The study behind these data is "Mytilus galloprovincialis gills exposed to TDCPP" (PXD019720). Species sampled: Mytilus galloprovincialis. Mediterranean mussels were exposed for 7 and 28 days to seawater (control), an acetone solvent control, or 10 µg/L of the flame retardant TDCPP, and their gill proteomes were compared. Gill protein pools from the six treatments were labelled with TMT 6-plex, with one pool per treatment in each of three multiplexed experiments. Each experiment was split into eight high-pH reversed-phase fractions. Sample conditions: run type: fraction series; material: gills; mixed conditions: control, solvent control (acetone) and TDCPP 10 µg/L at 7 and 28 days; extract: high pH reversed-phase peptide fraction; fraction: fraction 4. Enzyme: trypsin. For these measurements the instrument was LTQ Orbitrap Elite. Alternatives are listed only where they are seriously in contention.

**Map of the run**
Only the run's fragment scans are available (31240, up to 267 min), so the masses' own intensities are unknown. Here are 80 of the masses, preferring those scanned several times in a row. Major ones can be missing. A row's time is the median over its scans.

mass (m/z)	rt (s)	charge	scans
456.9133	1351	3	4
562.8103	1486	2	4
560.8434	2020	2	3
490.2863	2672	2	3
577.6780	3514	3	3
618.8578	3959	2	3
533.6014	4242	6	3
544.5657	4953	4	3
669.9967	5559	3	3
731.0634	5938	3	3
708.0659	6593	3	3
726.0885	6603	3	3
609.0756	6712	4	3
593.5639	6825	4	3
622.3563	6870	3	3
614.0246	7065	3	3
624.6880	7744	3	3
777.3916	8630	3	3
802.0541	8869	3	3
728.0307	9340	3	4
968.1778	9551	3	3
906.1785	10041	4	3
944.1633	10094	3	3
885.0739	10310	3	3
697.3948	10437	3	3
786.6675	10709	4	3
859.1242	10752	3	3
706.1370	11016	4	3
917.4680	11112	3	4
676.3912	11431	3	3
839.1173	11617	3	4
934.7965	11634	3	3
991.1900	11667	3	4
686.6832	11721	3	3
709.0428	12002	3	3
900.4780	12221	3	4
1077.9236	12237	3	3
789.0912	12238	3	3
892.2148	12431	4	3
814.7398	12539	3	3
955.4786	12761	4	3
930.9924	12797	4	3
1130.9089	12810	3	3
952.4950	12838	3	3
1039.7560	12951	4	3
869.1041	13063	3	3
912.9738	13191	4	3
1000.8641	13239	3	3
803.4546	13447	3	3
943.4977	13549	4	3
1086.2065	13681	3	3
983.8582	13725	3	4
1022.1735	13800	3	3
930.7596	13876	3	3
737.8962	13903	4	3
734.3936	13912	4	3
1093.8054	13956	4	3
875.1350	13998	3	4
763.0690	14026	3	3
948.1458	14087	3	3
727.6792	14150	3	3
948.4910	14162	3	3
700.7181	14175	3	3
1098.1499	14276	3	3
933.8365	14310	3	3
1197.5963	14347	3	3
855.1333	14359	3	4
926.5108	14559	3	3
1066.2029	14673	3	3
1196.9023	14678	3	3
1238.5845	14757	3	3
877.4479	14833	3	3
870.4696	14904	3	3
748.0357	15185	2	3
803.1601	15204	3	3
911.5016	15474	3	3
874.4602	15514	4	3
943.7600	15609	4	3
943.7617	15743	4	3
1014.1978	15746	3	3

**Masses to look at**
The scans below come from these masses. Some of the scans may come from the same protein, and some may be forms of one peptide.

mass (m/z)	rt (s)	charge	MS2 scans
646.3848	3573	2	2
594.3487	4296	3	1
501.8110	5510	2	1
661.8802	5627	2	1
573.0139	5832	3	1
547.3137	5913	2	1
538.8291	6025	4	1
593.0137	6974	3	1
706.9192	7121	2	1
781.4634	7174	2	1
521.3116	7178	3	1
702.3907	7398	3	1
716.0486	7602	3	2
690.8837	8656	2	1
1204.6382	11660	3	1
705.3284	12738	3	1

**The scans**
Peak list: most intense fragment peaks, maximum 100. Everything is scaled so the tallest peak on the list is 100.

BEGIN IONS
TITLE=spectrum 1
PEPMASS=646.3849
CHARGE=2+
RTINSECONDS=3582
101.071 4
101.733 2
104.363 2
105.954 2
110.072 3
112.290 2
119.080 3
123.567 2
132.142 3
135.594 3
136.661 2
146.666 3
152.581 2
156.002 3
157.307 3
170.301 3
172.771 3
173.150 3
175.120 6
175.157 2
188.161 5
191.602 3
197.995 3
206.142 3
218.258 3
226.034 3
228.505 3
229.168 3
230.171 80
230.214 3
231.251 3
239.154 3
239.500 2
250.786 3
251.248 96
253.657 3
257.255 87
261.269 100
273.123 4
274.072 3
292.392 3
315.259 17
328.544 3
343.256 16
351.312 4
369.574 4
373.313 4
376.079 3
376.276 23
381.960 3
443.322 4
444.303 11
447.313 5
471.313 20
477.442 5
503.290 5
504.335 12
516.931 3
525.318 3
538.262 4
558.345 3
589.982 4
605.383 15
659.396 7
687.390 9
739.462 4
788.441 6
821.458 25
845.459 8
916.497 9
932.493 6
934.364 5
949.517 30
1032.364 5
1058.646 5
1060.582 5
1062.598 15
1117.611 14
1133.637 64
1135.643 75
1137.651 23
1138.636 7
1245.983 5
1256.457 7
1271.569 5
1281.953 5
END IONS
Annotated peaks: y1 +K[TMT6plex] at 376.276, y2 +A at 447.313, y3 +G at 504.335, y4 +T at 605.383, y6 +SE at 821.458, y7 +Q at 949.517, b1 +[TMT6plex]-I at 343.256, b2 +Q at 471.313, b3 +S at 558.345, b4 +E at 687.390, b5 +T at 788.441, b6 +G at 845.459, b7 +A at 916.497, y7-NH3 at 932.493, a1 at 315.259, a2 at 443.322, a4 at 659.396, imm Q at 101.071, whole tag at 230.171
Peptide call: [TMT6plex]-IQSETGAK[TMT6plex] (secure)
Protein: Far upstream element-binding protein (MGAL_10B027877, A0A8B6FWW3)

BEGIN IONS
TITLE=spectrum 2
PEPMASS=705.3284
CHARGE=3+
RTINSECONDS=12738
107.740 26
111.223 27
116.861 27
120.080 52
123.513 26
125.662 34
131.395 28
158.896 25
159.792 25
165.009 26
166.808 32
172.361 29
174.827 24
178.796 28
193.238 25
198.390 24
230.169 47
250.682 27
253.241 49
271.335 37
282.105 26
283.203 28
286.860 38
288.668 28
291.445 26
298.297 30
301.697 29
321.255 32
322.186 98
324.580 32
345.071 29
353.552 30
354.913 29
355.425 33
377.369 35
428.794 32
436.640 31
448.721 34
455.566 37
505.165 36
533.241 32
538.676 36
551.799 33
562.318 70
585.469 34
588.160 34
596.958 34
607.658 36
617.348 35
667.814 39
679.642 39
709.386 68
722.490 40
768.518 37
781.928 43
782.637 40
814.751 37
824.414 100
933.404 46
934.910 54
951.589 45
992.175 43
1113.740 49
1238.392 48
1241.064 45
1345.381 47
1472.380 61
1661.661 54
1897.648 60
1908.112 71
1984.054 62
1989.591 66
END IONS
Annotated peaks: y2 +FR at 322.186, y7 at 933.404, b3 +[TMT6plex]-FNA at 562.318, b4 +F at 709.386, b5 +D at 824.414, imm F at 120.080, whole tag at 230.169
Peptide call: [TMT6plex]-FNAFDELDGEFYDFR (favoured)
Protein: Receptor-interacting serine/threonine-protein kinase 1 (MGAL_10B040088, A0A8B6D6Q9), if the peptide is right

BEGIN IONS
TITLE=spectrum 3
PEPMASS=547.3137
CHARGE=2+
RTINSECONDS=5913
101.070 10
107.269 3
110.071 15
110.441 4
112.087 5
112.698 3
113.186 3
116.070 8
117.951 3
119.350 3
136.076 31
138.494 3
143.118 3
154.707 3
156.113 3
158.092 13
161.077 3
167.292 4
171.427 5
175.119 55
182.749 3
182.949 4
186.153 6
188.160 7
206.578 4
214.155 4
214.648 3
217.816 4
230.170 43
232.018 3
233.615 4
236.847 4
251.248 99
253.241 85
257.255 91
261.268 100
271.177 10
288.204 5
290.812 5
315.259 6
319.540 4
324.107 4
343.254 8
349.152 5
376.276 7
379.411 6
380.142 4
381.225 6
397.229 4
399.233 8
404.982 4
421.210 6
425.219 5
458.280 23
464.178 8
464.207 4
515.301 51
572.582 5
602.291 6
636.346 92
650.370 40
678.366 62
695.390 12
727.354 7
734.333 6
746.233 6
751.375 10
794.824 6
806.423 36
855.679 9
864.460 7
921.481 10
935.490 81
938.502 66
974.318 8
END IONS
Annotated peaks: y1 +R at 175.119, y2 +L at 288.204, y5 +GYQ at 636.346, y6 +D at 751.375, b1 +[TMT6plex]-L at 343.254, b2 +D at 458.280, b3 +G at 515.301, b4 +Y at 678.366, b5 +Q at 806.423, y1-NH3 at 158.092, y2-NH3 at 271.177, y3-NH3 at 399.233, a1 at 315.259, a4 at 650.370, internal GYQ at 349.152, internal DGYQ at 464.178, imm Q at 101.070, imm R-NH3 at 112.087, imm Y at 136.076, whole tag at 230.170
Peptide call: [TMT6plex]-LDGYQLR (secure)
Protein: Receptor-interacting serine/threonine-protein kinase 1 (MGAL_10B040088, A0A8B6D6Q9)

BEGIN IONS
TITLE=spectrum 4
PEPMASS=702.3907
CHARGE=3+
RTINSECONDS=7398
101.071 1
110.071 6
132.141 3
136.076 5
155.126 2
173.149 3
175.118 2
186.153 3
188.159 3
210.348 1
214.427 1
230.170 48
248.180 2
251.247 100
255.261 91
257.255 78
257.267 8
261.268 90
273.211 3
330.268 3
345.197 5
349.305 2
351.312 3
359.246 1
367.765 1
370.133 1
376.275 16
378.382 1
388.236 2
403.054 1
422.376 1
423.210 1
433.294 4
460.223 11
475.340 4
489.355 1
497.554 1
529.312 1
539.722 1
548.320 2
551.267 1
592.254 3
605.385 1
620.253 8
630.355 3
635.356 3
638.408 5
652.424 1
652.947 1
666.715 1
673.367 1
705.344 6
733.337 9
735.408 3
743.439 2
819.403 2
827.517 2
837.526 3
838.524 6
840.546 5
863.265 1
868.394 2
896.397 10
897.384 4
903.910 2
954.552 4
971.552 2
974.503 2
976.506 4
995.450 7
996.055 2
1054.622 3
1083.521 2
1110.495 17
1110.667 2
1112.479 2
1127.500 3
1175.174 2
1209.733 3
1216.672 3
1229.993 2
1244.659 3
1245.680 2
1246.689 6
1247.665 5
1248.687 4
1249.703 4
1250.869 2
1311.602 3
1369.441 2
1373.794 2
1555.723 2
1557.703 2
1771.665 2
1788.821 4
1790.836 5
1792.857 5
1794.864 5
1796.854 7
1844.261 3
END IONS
Annotated peaks: y1 +K[TMT6plex] at 376.275, y2 +V at 475.340, y3 +Y at 638.408, y6²⁺ +VDK[TMT6plex] at 605.385, b1 +[TMT6plex]-D at 345.197, b2 +D at 460.223, b3 +C[Carbamidomethyl] at 620.253, b4 +L at 733.337, b5 +Y at 896.397, b7 +VD at 1110.495, y1-NH3 at 359.246, a3 at 592.254, a4 at 705.344, imm Y at 136.076, whole tag at 230.170
Peptide call: [TMT6plex]-DDC[Carbamidomethyl]LYVDK[TMT6plex]YVK[TMT6plex] (probable)
Protein: Cytochrome b-c1 complex subunit 7 (MGAL_10B088253, A0A8B6FTK6)

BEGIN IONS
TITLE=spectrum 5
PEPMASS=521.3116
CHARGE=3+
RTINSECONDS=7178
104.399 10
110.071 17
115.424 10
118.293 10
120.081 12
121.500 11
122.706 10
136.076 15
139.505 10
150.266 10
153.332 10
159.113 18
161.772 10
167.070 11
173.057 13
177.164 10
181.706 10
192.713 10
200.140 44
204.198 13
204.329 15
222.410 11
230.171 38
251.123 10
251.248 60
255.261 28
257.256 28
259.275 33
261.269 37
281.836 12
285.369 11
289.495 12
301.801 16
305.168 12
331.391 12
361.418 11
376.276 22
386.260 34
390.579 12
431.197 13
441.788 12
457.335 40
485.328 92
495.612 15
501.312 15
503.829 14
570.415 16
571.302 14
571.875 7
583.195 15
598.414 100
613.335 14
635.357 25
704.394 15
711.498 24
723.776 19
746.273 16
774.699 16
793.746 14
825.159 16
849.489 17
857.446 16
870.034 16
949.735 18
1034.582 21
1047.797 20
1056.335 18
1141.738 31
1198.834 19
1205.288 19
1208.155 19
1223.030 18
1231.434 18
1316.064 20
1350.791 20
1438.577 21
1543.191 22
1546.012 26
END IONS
Annotated peaks: y1 +K[TMT6plex] at 376.276, y4 +GDS at 635.357, b2 +[TMT6plex]-VG at 386.260, b3 +V at 485.328, b4 +I at 598.414, b5 +I at 711.498, a3 at 457.335, a4 at 570.415, whole tag at 230.171
Peptide call: [TMT6plex]-VGVIITDGDSK[TMT6plex] (secure)
Protein: Uncharacterized protein (MGAL_10B005637, A0A8B6FYG0)

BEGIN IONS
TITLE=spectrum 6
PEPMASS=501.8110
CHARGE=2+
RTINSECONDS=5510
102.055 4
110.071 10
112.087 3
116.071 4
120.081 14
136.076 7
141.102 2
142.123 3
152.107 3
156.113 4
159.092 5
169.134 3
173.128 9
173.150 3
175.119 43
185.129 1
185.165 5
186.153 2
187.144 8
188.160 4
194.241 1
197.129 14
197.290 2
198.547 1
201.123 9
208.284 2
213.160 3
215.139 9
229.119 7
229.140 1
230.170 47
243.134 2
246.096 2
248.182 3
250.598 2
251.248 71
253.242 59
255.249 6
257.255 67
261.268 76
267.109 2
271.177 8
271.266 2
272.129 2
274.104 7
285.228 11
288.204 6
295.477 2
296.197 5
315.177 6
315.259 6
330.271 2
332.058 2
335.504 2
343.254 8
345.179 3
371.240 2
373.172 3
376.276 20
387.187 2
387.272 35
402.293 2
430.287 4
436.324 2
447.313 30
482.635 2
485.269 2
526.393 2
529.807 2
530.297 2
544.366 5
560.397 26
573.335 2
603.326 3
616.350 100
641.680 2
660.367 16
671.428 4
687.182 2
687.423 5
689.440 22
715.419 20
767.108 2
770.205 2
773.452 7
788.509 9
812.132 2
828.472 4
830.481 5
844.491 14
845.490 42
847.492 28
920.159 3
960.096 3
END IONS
Annotated peaks: y1 +R at 175.119, y2 +I at 288.204, y3 +V at 387.272, y5 +DA at 573.335, y6 +S at 660.367, b1 +[TMT6plex]-L at 343.254, b2 +S at 430.287, b4 +DA at 616.350, b5 +V at 715.419, y2-NH3 at 271.177, a1 at 315.259, a2 at 402.293, a5 at 687.423, internal SDA at 274.104, internal SDAV at 373.172, imm R-NH3 at 112.087, whole tag at 230.170
Peptide call: [TMT6plex]-LSDAVIR (uncertain); alternatively [TMT6plex]-ISDAVLR (uncertain)
The sequence fits with Ile and with Leu.
Protein: WSC domain-containing protein (MGAL_10B084699, A0A8B6H2K7), if the peptide is right

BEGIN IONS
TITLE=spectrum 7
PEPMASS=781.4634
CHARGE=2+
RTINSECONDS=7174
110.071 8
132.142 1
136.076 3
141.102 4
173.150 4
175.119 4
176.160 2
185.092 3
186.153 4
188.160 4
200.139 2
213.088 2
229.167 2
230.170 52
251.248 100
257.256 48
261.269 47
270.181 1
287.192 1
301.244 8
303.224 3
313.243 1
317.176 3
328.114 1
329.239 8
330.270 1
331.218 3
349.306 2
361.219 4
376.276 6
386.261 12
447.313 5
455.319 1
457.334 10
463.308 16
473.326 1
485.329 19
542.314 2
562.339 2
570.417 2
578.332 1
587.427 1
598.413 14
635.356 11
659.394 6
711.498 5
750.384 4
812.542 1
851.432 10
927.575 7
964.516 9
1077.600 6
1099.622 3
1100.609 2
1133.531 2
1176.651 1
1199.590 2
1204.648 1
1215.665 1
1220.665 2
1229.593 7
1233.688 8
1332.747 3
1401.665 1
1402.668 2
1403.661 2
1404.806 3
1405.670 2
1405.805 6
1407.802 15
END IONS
The same neutral mass as scan 5, at another charge and at about the same time. The peaks in common include that scan's b2, b3, b4, b5, y1 and y4.
Annotated peaks: y1 +K[TMT6plex] at 376.276, y2 +S at 463.308, y3 +D at 578.332, y4 +G at 635.356, y5 +D at 750.384, y6 +T at 851.432, y7 +I at 964.516, y8 +I at 1077.600, y10 +GV at 1233.688, b1 +[TMT6plex]-V at 329.239, b2 +G at 386.261, b3 +V at 485.329, b4 +I at 598.413, b5 +I at 711.498, b6 +T at 812.542, b7 +D at 927.575, b9 +GD at 1099.622, a1 at 301.244, a3 at 457.334, a4 at 570.417, internal GVI at 270.181, whole tag at 230.170
Peptide call: [TMT6plex]-VGVIITDGDSK[TMT6plex] (secure)
Protein: Uncharacterized protein (MGAL_10B005637, A0A8B6FYG0)

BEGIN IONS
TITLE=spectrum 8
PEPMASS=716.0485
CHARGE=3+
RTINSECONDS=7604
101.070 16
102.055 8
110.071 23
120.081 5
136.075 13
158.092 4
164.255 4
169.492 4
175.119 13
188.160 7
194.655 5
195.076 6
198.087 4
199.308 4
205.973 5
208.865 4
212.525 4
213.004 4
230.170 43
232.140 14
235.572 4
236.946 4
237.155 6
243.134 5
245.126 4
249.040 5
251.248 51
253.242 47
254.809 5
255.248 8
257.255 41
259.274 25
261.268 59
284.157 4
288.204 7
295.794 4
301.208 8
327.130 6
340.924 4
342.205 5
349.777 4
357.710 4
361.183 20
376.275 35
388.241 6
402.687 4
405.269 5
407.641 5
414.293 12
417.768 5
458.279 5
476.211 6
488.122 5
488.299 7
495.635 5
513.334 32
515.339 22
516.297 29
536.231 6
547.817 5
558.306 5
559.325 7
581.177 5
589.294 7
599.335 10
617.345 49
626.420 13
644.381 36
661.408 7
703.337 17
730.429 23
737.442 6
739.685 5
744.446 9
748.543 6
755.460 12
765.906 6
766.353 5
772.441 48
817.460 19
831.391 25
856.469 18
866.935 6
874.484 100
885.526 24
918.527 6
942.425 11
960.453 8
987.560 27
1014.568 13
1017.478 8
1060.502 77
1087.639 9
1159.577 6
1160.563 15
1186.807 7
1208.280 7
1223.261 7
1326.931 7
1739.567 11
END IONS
Annotated peaks: y1 +R at 175.119, y2 +G at 232.140, y3 +E at 361.183, y4 +D at 476.211, y5 +L at 589.294, y6 +N at 703.337, y7 +Q at 831.391, y9 +TQ at 1060.502, y10 +V at 1159.577, b1 +[TMT6plex]-A at 301.208, b2 +S at 388.241, b3 +Q at 516.297, b4 +T at 617.345, b5 +L at 730.429, b6 +S at 817.460, b7 +G at 874.484, b8 +L at 987.560, y1-NH3 at 158.092, y8-NH3 at 942.425, b4-H2O at 599.335, b7-H2O at 856.469, a3 at 488.299, imm Q at 101.070, imm E at 102.055, whole tag at 230.170
Peptide call: [TMT6plex]-ASQTLSGLVTQQNLDEGR (secure)
Protein: Malic enzyme (MGAL_10B040490, A0A8B6DP52)

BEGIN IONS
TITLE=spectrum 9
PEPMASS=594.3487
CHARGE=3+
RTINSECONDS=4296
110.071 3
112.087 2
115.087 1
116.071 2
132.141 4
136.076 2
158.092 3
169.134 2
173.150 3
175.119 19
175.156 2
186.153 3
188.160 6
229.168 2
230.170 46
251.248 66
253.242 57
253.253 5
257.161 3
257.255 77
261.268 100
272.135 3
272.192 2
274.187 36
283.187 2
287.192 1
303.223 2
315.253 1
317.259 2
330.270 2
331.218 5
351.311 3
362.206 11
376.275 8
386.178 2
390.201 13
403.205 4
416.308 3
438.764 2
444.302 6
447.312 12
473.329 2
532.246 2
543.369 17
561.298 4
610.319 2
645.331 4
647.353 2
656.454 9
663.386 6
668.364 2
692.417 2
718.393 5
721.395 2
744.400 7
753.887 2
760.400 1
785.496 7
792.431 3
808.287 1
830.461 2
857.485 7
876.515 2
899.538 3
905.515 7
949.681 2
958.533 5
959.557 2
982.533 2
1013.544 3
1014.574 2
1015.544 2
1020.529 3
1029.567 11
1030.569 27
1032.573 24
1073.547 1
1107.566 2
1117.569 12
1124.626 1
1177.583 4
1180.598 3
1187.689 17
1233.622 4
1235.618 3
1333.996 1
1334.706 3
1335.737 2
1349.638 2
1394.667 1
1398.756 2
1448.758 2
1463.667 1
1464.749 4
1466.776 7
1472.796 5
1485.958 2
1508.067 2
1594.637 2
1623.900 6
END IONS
Annotated peaks: y1 +K[TMT6plex] at 376.275, y2 +A at 447.312, y4 +TD at 663.386, y5 +E at 792.431, y6 +L at 905.515, y7 +D at 1020.529, y8 +S at 1107.566, b4 at 876.515, b4²⁺ at 438.764, b8 at 1334.706, b2-H2O at 656.454, whole tag at 230.170
Peptide call: [TMT6plex]-SK[TMT6plex]SDLETDAK[TMT6plex] (favoured)
Protein: Receptor-interacting serine/threonine-protein kinase 1 (MGAL_10B040088, A0A8B6D6Q9), if the peptide is right

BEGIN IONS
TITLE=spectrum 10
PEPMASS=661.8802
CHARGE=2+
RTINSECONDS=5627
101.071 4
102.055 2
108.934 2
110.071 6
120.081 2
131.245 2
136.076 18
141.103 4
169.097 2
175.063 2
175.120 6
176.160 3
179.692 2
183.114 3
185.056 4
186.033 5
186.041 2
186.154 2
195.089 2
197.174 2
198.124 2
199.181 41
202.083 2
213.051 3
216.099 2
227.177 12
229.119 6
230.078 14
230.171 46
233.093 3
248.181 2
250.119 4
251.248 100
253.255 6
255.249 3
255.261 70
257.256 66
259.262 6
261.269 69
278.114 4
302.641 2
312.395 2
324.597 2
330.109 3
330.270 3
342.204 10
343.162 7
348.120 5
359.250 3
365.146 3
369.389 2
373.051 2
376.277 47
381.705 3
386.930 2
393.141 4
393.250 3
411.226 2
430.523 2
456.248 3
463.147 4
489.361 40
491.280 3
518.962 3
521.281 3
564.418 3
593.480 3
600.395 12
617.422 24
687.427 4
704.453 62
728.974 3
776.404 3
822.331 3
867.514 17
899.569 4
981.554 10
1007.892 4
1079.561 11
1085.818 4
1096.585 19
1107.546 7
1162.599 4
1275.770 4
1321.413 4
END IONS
Annotated peaks: y1 +K[TMT6plex] at 376.277, y2 +L at 489.361, y3 +Q at 617.422, y4 +S at 704.453, y5 +Y at 867.514, y6 +N at 981.554, y6²⁺ at 491.280, y7 +D at 1096.585, b2 +II at 227.177, b3 +D at 342.204, b4 +N at 456.248, y1-NH3 at 359.250, y3-NH3 at 600.395, y4-NH3 at 687.427, y7-NH3 at 1079.561, a2 at 199.181, internal IDN at 343.162, internal NYS at 365.146, internal DNY at 393.141, imm Q at 101.071, imm Y at 136.076, whole tag at 230.171
Peptide call: IIDNYSQLK[TMT6plex] (secure)
Protein: Uncharacterized protein (MGAL_10B005637, A0A8B6FYG0)

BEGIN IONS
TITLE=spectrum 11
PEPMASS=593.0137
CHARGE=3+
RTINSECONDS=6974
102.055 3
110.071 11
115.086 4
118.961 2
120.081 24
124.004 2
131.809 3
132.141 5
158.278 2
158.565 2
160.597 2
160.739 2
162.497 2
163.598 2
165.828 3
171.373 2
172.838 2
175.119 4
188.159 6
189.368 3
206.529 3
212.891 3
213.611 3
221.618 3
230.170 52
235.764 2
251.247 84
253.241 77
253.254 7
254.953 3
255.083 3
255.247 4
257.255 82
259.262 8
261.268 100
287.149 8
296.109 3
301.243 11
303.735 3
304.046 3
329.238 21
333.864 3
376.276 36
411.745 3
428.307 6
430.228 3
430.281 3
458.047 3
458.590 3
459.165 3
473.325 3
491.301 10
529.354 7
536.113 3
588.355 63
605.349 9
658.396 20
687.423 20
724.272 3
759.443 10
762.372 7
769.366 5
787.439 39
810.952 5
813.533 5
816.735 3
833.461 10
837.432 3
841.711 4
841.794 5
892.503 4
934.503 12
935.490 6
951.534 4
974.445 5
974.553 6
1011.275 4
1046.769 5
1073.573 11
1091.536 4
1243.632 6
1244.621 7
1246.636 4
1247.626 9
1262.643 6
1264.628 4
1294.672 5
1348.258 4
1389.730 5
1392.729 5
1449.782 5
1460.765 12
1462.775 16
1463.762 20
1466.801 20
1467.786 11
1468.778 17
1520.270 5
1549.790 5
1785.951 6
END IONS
Annotated peaks: y1 +K[TMT6plex] at 376.276, y2 +D at 491.301, y3 +P at 588.355, y4 +V at 687.423, b1 +[TMT6plex]-V at 329.238, b2 +V at 428.307, b3 +T at 529.354, b4 +E at 658.396, b5 +E at 787.439, b6 +F at 934.503, b7-NH3 at 1073.573, a1 at 301.243, a5 at 759.443, imm E at 102.055, imm F at 120.081, whole tag at 230.170
Peptide call: [TMT6plex]-VVTEEFRVPDK[TMT6plex] (secure)
Protein: Far upstream element-binding protein (MGAL_10B027877, A0A8B6FWW3)

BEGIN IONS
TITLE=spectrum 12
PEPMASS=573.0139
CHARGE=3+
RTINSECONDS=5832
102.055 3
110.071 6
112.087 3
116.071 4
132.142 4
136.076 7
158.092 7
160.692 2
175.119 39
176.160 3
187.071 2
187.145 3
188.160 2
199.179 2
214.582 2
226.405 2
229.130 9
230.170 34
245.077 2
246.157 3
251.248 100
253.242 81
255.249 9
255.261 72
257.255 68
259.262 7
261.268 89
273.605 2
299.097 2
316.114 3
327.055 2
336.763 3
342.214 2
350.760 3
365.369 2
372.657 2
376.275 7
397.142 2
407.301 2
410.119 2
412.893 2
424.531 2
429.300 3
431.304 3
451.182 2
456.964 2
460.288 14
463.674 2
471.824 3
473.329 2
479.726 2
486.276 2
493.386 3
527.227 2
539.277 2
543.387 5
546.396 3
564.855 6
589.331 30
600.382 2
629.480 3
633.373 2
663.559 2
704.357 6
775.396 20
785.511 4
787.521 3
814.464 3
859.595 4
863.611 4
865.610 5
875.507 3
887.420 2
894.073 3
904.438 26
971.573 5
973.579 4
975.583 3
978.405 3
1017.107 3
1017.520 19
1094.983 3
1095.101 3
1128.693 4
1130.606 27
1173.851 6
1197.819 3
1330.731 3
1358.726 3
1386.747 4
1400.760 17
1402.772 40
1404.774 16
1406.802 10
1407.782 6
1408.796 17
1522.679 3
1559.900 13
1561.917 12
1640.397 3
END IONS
Annotated peaks: y1 +R at 175.119, y2 +A at 246.157, y4 +TL at 460.288, y5 +E at 589.331, y6 +D at 704.357, y7 +A at 775.396, y8 +E at 904.438, y9 +I at 1017.520, y10 +L at 1130.606, b2²⁺ +[TMT6plex]-K[TMT6plex]L at 350.760, b3²⁺ +I at 407.301, b4²⁺ +E at 471.824, b6 +AD at 1128.693, b6²⁺ at 564.855, y1-NH3 at 158.092, y2-NH3 at 229.130, y3-NH3 at 342.214, internal EAD at 316.114, imm E at 102.055, imm R-NH3 at 112.087, whole tag at 230.170
Peptide call: [TMT6plex]-K[TMT6plex]LIEADETLAR (secure)
Protein: Receptor-interacting serine/threonine-protein kinase 1 (MGAL_10B040088, A0A8B6D6Q9)

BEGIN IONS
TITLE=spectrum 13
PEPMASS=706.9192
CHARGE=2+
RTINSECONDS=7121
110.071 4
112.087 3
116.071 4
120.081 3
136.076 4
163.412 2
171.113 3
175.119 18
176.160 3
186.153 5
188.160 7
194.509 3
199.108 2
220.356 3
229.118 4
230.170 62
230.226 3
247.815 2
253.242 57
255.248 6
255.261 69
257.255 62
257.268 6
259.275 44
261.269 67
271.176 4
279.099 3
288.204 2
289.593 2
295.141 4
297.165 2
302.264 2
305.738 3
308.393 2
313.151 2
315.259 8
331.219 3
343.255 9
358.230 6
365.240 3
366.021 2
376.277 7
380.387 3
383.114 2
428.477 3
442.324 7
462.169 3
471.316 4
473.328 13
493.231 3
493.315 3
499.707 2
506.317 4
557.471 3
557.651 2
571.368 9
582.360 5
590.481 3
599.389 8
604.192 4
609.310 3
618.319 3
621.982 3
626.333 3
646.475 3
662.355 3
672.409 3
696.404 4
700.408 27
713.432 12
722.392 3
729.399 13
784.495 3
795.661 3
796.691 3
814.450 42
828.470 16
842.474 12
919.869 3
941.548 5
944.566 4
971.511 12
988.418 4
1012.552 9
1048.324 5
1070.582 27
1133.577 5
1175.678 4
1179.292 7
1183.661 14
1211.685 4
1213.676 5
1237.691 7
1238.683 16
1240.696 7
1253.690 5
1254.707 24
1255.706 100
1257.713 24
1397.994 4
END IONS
Annotated peaks: y1 +R at 175.119, y2 +L at 288.204, y5 +PTI at 599.389, y6 +N at 713.432, y7 +E at 842.474, y8 +E at 971.511, y9 +V at 1070.582, b1 +[TMT6plex]-L at 343.255, b2 +V at 442.324, b3 +E at 571.368, b4 +E at 700.408, b5 +N at 814.450, b7 +PT at 1012.552, y2-NH3 at 271.176, y5-NH3 at 582.360, y6-NH3 at 696.404, a1 at 315.259, a4 at 672.409, internal NPT-H2O at 295.141, internal NPT at 313.151, imm R-NH3 at 112.087, whole tag at 230.170
Peptide call: [TMT6plex]-LVEENPTILR (secure)
Protein: Tropomodulin (MGAL_10B039014, A0A8B6EPT1)

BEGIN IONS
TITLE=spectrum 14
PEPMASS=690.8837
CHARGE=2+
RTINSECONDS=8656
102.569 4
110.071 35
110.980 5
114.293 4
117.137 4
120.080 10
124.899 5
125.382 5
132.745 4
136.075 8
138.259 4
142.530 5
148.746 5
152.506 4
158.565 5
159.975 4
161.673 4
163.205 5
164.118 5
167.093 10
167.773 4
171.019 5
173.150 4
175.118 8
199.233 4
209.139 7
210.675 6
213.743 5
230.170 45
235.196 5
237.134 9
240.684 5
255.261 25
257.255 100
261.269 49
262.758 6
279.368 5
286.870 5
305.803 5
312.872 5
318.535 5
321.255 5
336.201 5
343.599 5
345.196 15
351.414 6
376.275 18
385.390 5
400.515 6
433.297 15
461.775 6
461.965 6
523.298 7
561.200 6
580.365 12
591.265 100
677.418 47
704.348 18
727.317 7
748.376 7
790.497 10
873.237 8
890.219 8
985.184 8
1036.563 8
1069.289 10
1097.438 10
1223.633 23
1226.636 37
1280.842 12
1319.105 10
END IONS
Annotated peaks: y1 +K[TMT6plex] at 376.275, y2 +G at 433.297, y3 +F at 580.365, y4 +P at 677.418, y5 +L at 790.497, y7 +MN[Deamidated] at 1036.563, b1 +[TMT6plex]-D at 345.196, b3 +MN[Deamidated] at 591.265, b4 +L at 704.348, imm F at 120.080, whole tag at 230.170
Peptide call: [TMT6plex]-DMN[Deamidated]LPFGK[TMT6plex] (secure)
Protein: Uncharacterized protein (MGAL_10B005637, A0A8B6FYG0)

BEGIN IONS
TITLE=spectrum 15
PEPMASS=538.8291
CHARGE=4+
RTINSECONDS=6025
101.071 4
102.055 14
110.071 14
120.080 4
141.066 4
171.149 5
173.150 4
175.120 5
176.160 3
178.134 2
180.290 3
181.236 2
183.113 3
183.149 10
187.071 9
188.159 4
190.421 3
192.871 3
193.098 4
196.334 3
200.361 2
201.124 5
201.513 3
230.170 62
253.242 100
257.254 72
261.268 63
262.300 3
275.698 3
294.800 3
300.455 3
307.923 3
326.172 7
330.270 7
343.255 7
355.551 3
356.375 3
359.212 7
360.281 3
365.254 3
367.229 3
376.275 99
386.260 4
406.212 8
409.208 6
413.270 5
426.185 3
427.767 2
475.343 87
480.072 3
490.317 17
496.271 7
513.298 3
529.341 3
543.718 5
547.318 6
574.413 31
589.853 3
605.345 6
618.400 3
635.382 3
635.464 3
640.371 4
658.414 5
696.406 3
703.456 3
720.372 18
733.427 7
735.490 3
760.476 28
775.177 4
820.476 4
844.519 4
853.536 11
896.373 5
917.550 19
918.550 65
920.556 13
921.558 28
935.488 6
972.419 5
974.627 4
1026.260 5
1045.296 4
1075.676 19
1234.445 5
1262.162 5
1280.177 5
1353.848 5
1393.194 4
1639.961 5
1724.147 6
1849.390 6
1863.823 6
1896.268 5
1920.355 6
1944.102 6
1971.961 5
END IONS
Annotated peaks: y1 +K[TMT6plex] at 376.275, y2 +V at 475.343, y3 +V at 574.413, y4 +E at 703.456, y5 +G at 760.476, b1 +[TMT6plex]-E at 359.212, b2 +H at 496.271, b3 +K[TMT6plex] at 853.536, b6²⁺ +PID at 589.853, b7²⁺ +T at 640.371, internal PID at 326.172, imm E at 102.055, imm H at 110.071, whole tag at 230.170
Peptide call: [TMT6plex]-EHK[TMT6plex]PIDTLGEVVK[TMT6plex] (secure)
Protein: Malic enzyme (MGAL_10B040490, A0A8B6DP52)

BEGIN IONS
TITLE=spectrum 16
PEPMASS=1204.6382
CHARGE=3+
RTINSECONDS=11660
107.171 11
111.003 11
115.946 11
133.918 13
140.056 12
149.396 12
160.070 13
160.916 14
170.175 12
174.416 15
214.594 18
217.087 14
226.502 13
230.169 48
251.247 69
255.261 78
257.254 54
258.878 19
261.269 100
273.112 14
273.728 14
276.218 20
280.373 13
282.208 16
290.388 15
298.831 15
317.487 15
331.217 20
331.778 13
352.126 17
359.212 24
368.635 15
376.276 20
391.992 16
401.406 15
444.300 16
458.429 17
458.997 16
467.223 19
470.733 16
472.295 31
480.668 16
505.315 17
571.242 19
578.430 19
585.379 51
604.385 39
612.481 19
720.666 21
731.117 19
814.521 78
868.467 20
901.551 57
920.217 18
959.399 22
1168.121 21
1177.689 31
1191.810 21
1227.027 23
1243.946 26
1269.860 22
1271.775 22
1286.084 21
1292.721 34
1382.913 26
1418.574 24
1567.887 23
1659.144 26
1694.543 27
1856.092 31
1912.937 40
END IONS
Annotated peaks: y1 +K[TMT6plex] at 376.276, y2 +E at 505.315, y3 +V at 604.385, y5 +PI at 814.521, y6 +S at 901.551, y8 +YL at 1177.689, y9 +D at 1292.721, b1 +[TMT6plex]-E at 359.212, b2 +I at 472.295, b3 +L at 585.379, b9-NH3 at 1567.887, a1 at 331.217, a2 at 444.300, whole tag at 230.169
Peptide call: [TMT6plex]-EILPK[TMT6plex]EEWTNYDEDVDYLSPIVEK[TMT6plex] (probable)
Protein: Cytochrome b-c1 complex subunit 7 (MGAL_10B088253, A0A8B6FTK6)

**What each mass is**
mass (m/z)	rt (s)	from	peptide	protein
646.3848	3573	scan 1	[TMT6plex]-IQSETGAK[TMT6plex]	Far upstream element-binding protein (A0A8B6FWW3)
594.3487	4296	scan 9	[TMT6plex]-SK[TMT6plex]SDLETDAK[TMT6plex] (uncertain)	Receptor-interacting serine/threonine-protein kinase 1 (A0A8B6D6Q9), if the peptide is right
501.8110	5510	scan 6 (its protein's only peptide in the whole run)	[TMT6plex]-LSDAVIR (only a guess)	WSC domain-containing protein (A0A8B6H2K7), if the peptide is right (rests on one peptide)
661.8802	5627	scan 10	IIDNYSQLK[TMT6plex]	Uncharacterized protein (A0A8B6FYG0)
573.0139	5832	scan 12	[TMT6plex]-K[TMT6plex]LIEADETLAR	Receptor-interacting serine/threonine-protein kinase 1 (A0A8B6D6Q9)
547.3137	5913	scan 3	[TMT6plex]-LDGYQLR	Receptor-interacting serine/threonine-protein kinase 1 (A0A8B6D6Q9)
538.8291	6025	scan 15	[TMT6plex]-EHK[TMT6plex]PIDTLGEVVK[TMT6plex]	Malic enzyme (A0A8B6DP52)
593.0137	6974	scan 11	[TMT6plex]-VVTEEFRVPDK[TMT6plex]	Far upstream element-binding protein (A0A8B6FWW3)
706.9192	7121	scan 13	[TMT6plex]-LVEENPTILR	Tropomodulin (A0A8B6EPT1)
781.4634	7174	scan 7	[TMT6plex]-VGVIITDGDSK[TMT6plex]	Uncharacterized protein (A0A8B6FYG0)
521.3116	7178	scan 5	[TMT6plex]-VGVIITDGDSK[TMT6plex]	Uncharacterized protein (A0A8B6FYG0)
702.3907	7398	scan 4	[TMT6plex]-DDC[Carbamidomethyl]LYVDK[TMT6plex]YVK[TMT6plex]	Cytochrome b-c1 complex subunit 7 (A0A8B6FTK6)
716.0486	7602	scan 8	[TMT6plex]-ASQTLSGLVTQQNLDEGR	Malic enzyme (A0A8B6DP52)
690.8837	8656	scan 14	[TMT6plex]-DMN[Deamidated]LPFGK[TMT6plex]	Uncharacterized protein (A0A8B6FYG0)
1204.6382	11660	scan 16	[TMT6plex]-EILPK[TMT6plex]EEWTNYDEDVDYLSPIVEK[TMT6plex]	Cytochrome b-c1 complex subunit 7 (A0A8B6FTK6)
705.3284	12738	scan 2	[TMT6plex]-FNAFDELDGEFYDFR (uncertain)	Receptor-interacting serine/threonine-protein kinase 1 (A0A8B6D6Q9), if the peptide is right

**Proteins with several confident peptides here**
- Scans 1 and 11: 2 peptides of Far upstream element-binding protein (MGAL_10B027877, A0A8B6FWW3). These scans cover residues 112-122 and 326-333 of its 727 residues.
- Scans 3 and 12: 2 peptides of Receptor-interacting serine/threonine-protein kinase 1 (MGAL_10B040088, A0A8B6D6Q9). These scans cover residues 430-440 and 695-701 of its 1051 residues. Scans 2 and 9 may belong here too.
- Scans 4 and 16: 2 peptides of Cytochrome b-c1 complex subunit 7 (MGAL_10B088253, A0A8B6FTK6). These scans cover residues 81-91 and 120-143 of its 182 residues.
- Scans 5, 7, 10 and 14: 3 peptides of Uncharacterized protein (MGAL_10B005637, A0A8B6FYG0). These scans cover residues 550-560, 606-614 and 865-872 of its 1011 residues.
- Scans 8 and 15: 2 peptides of Malic enzyme (MGAL_10B040490, A0A8B6DP52). These scans cover residues 399-411 and 522-539 of its 608 residues.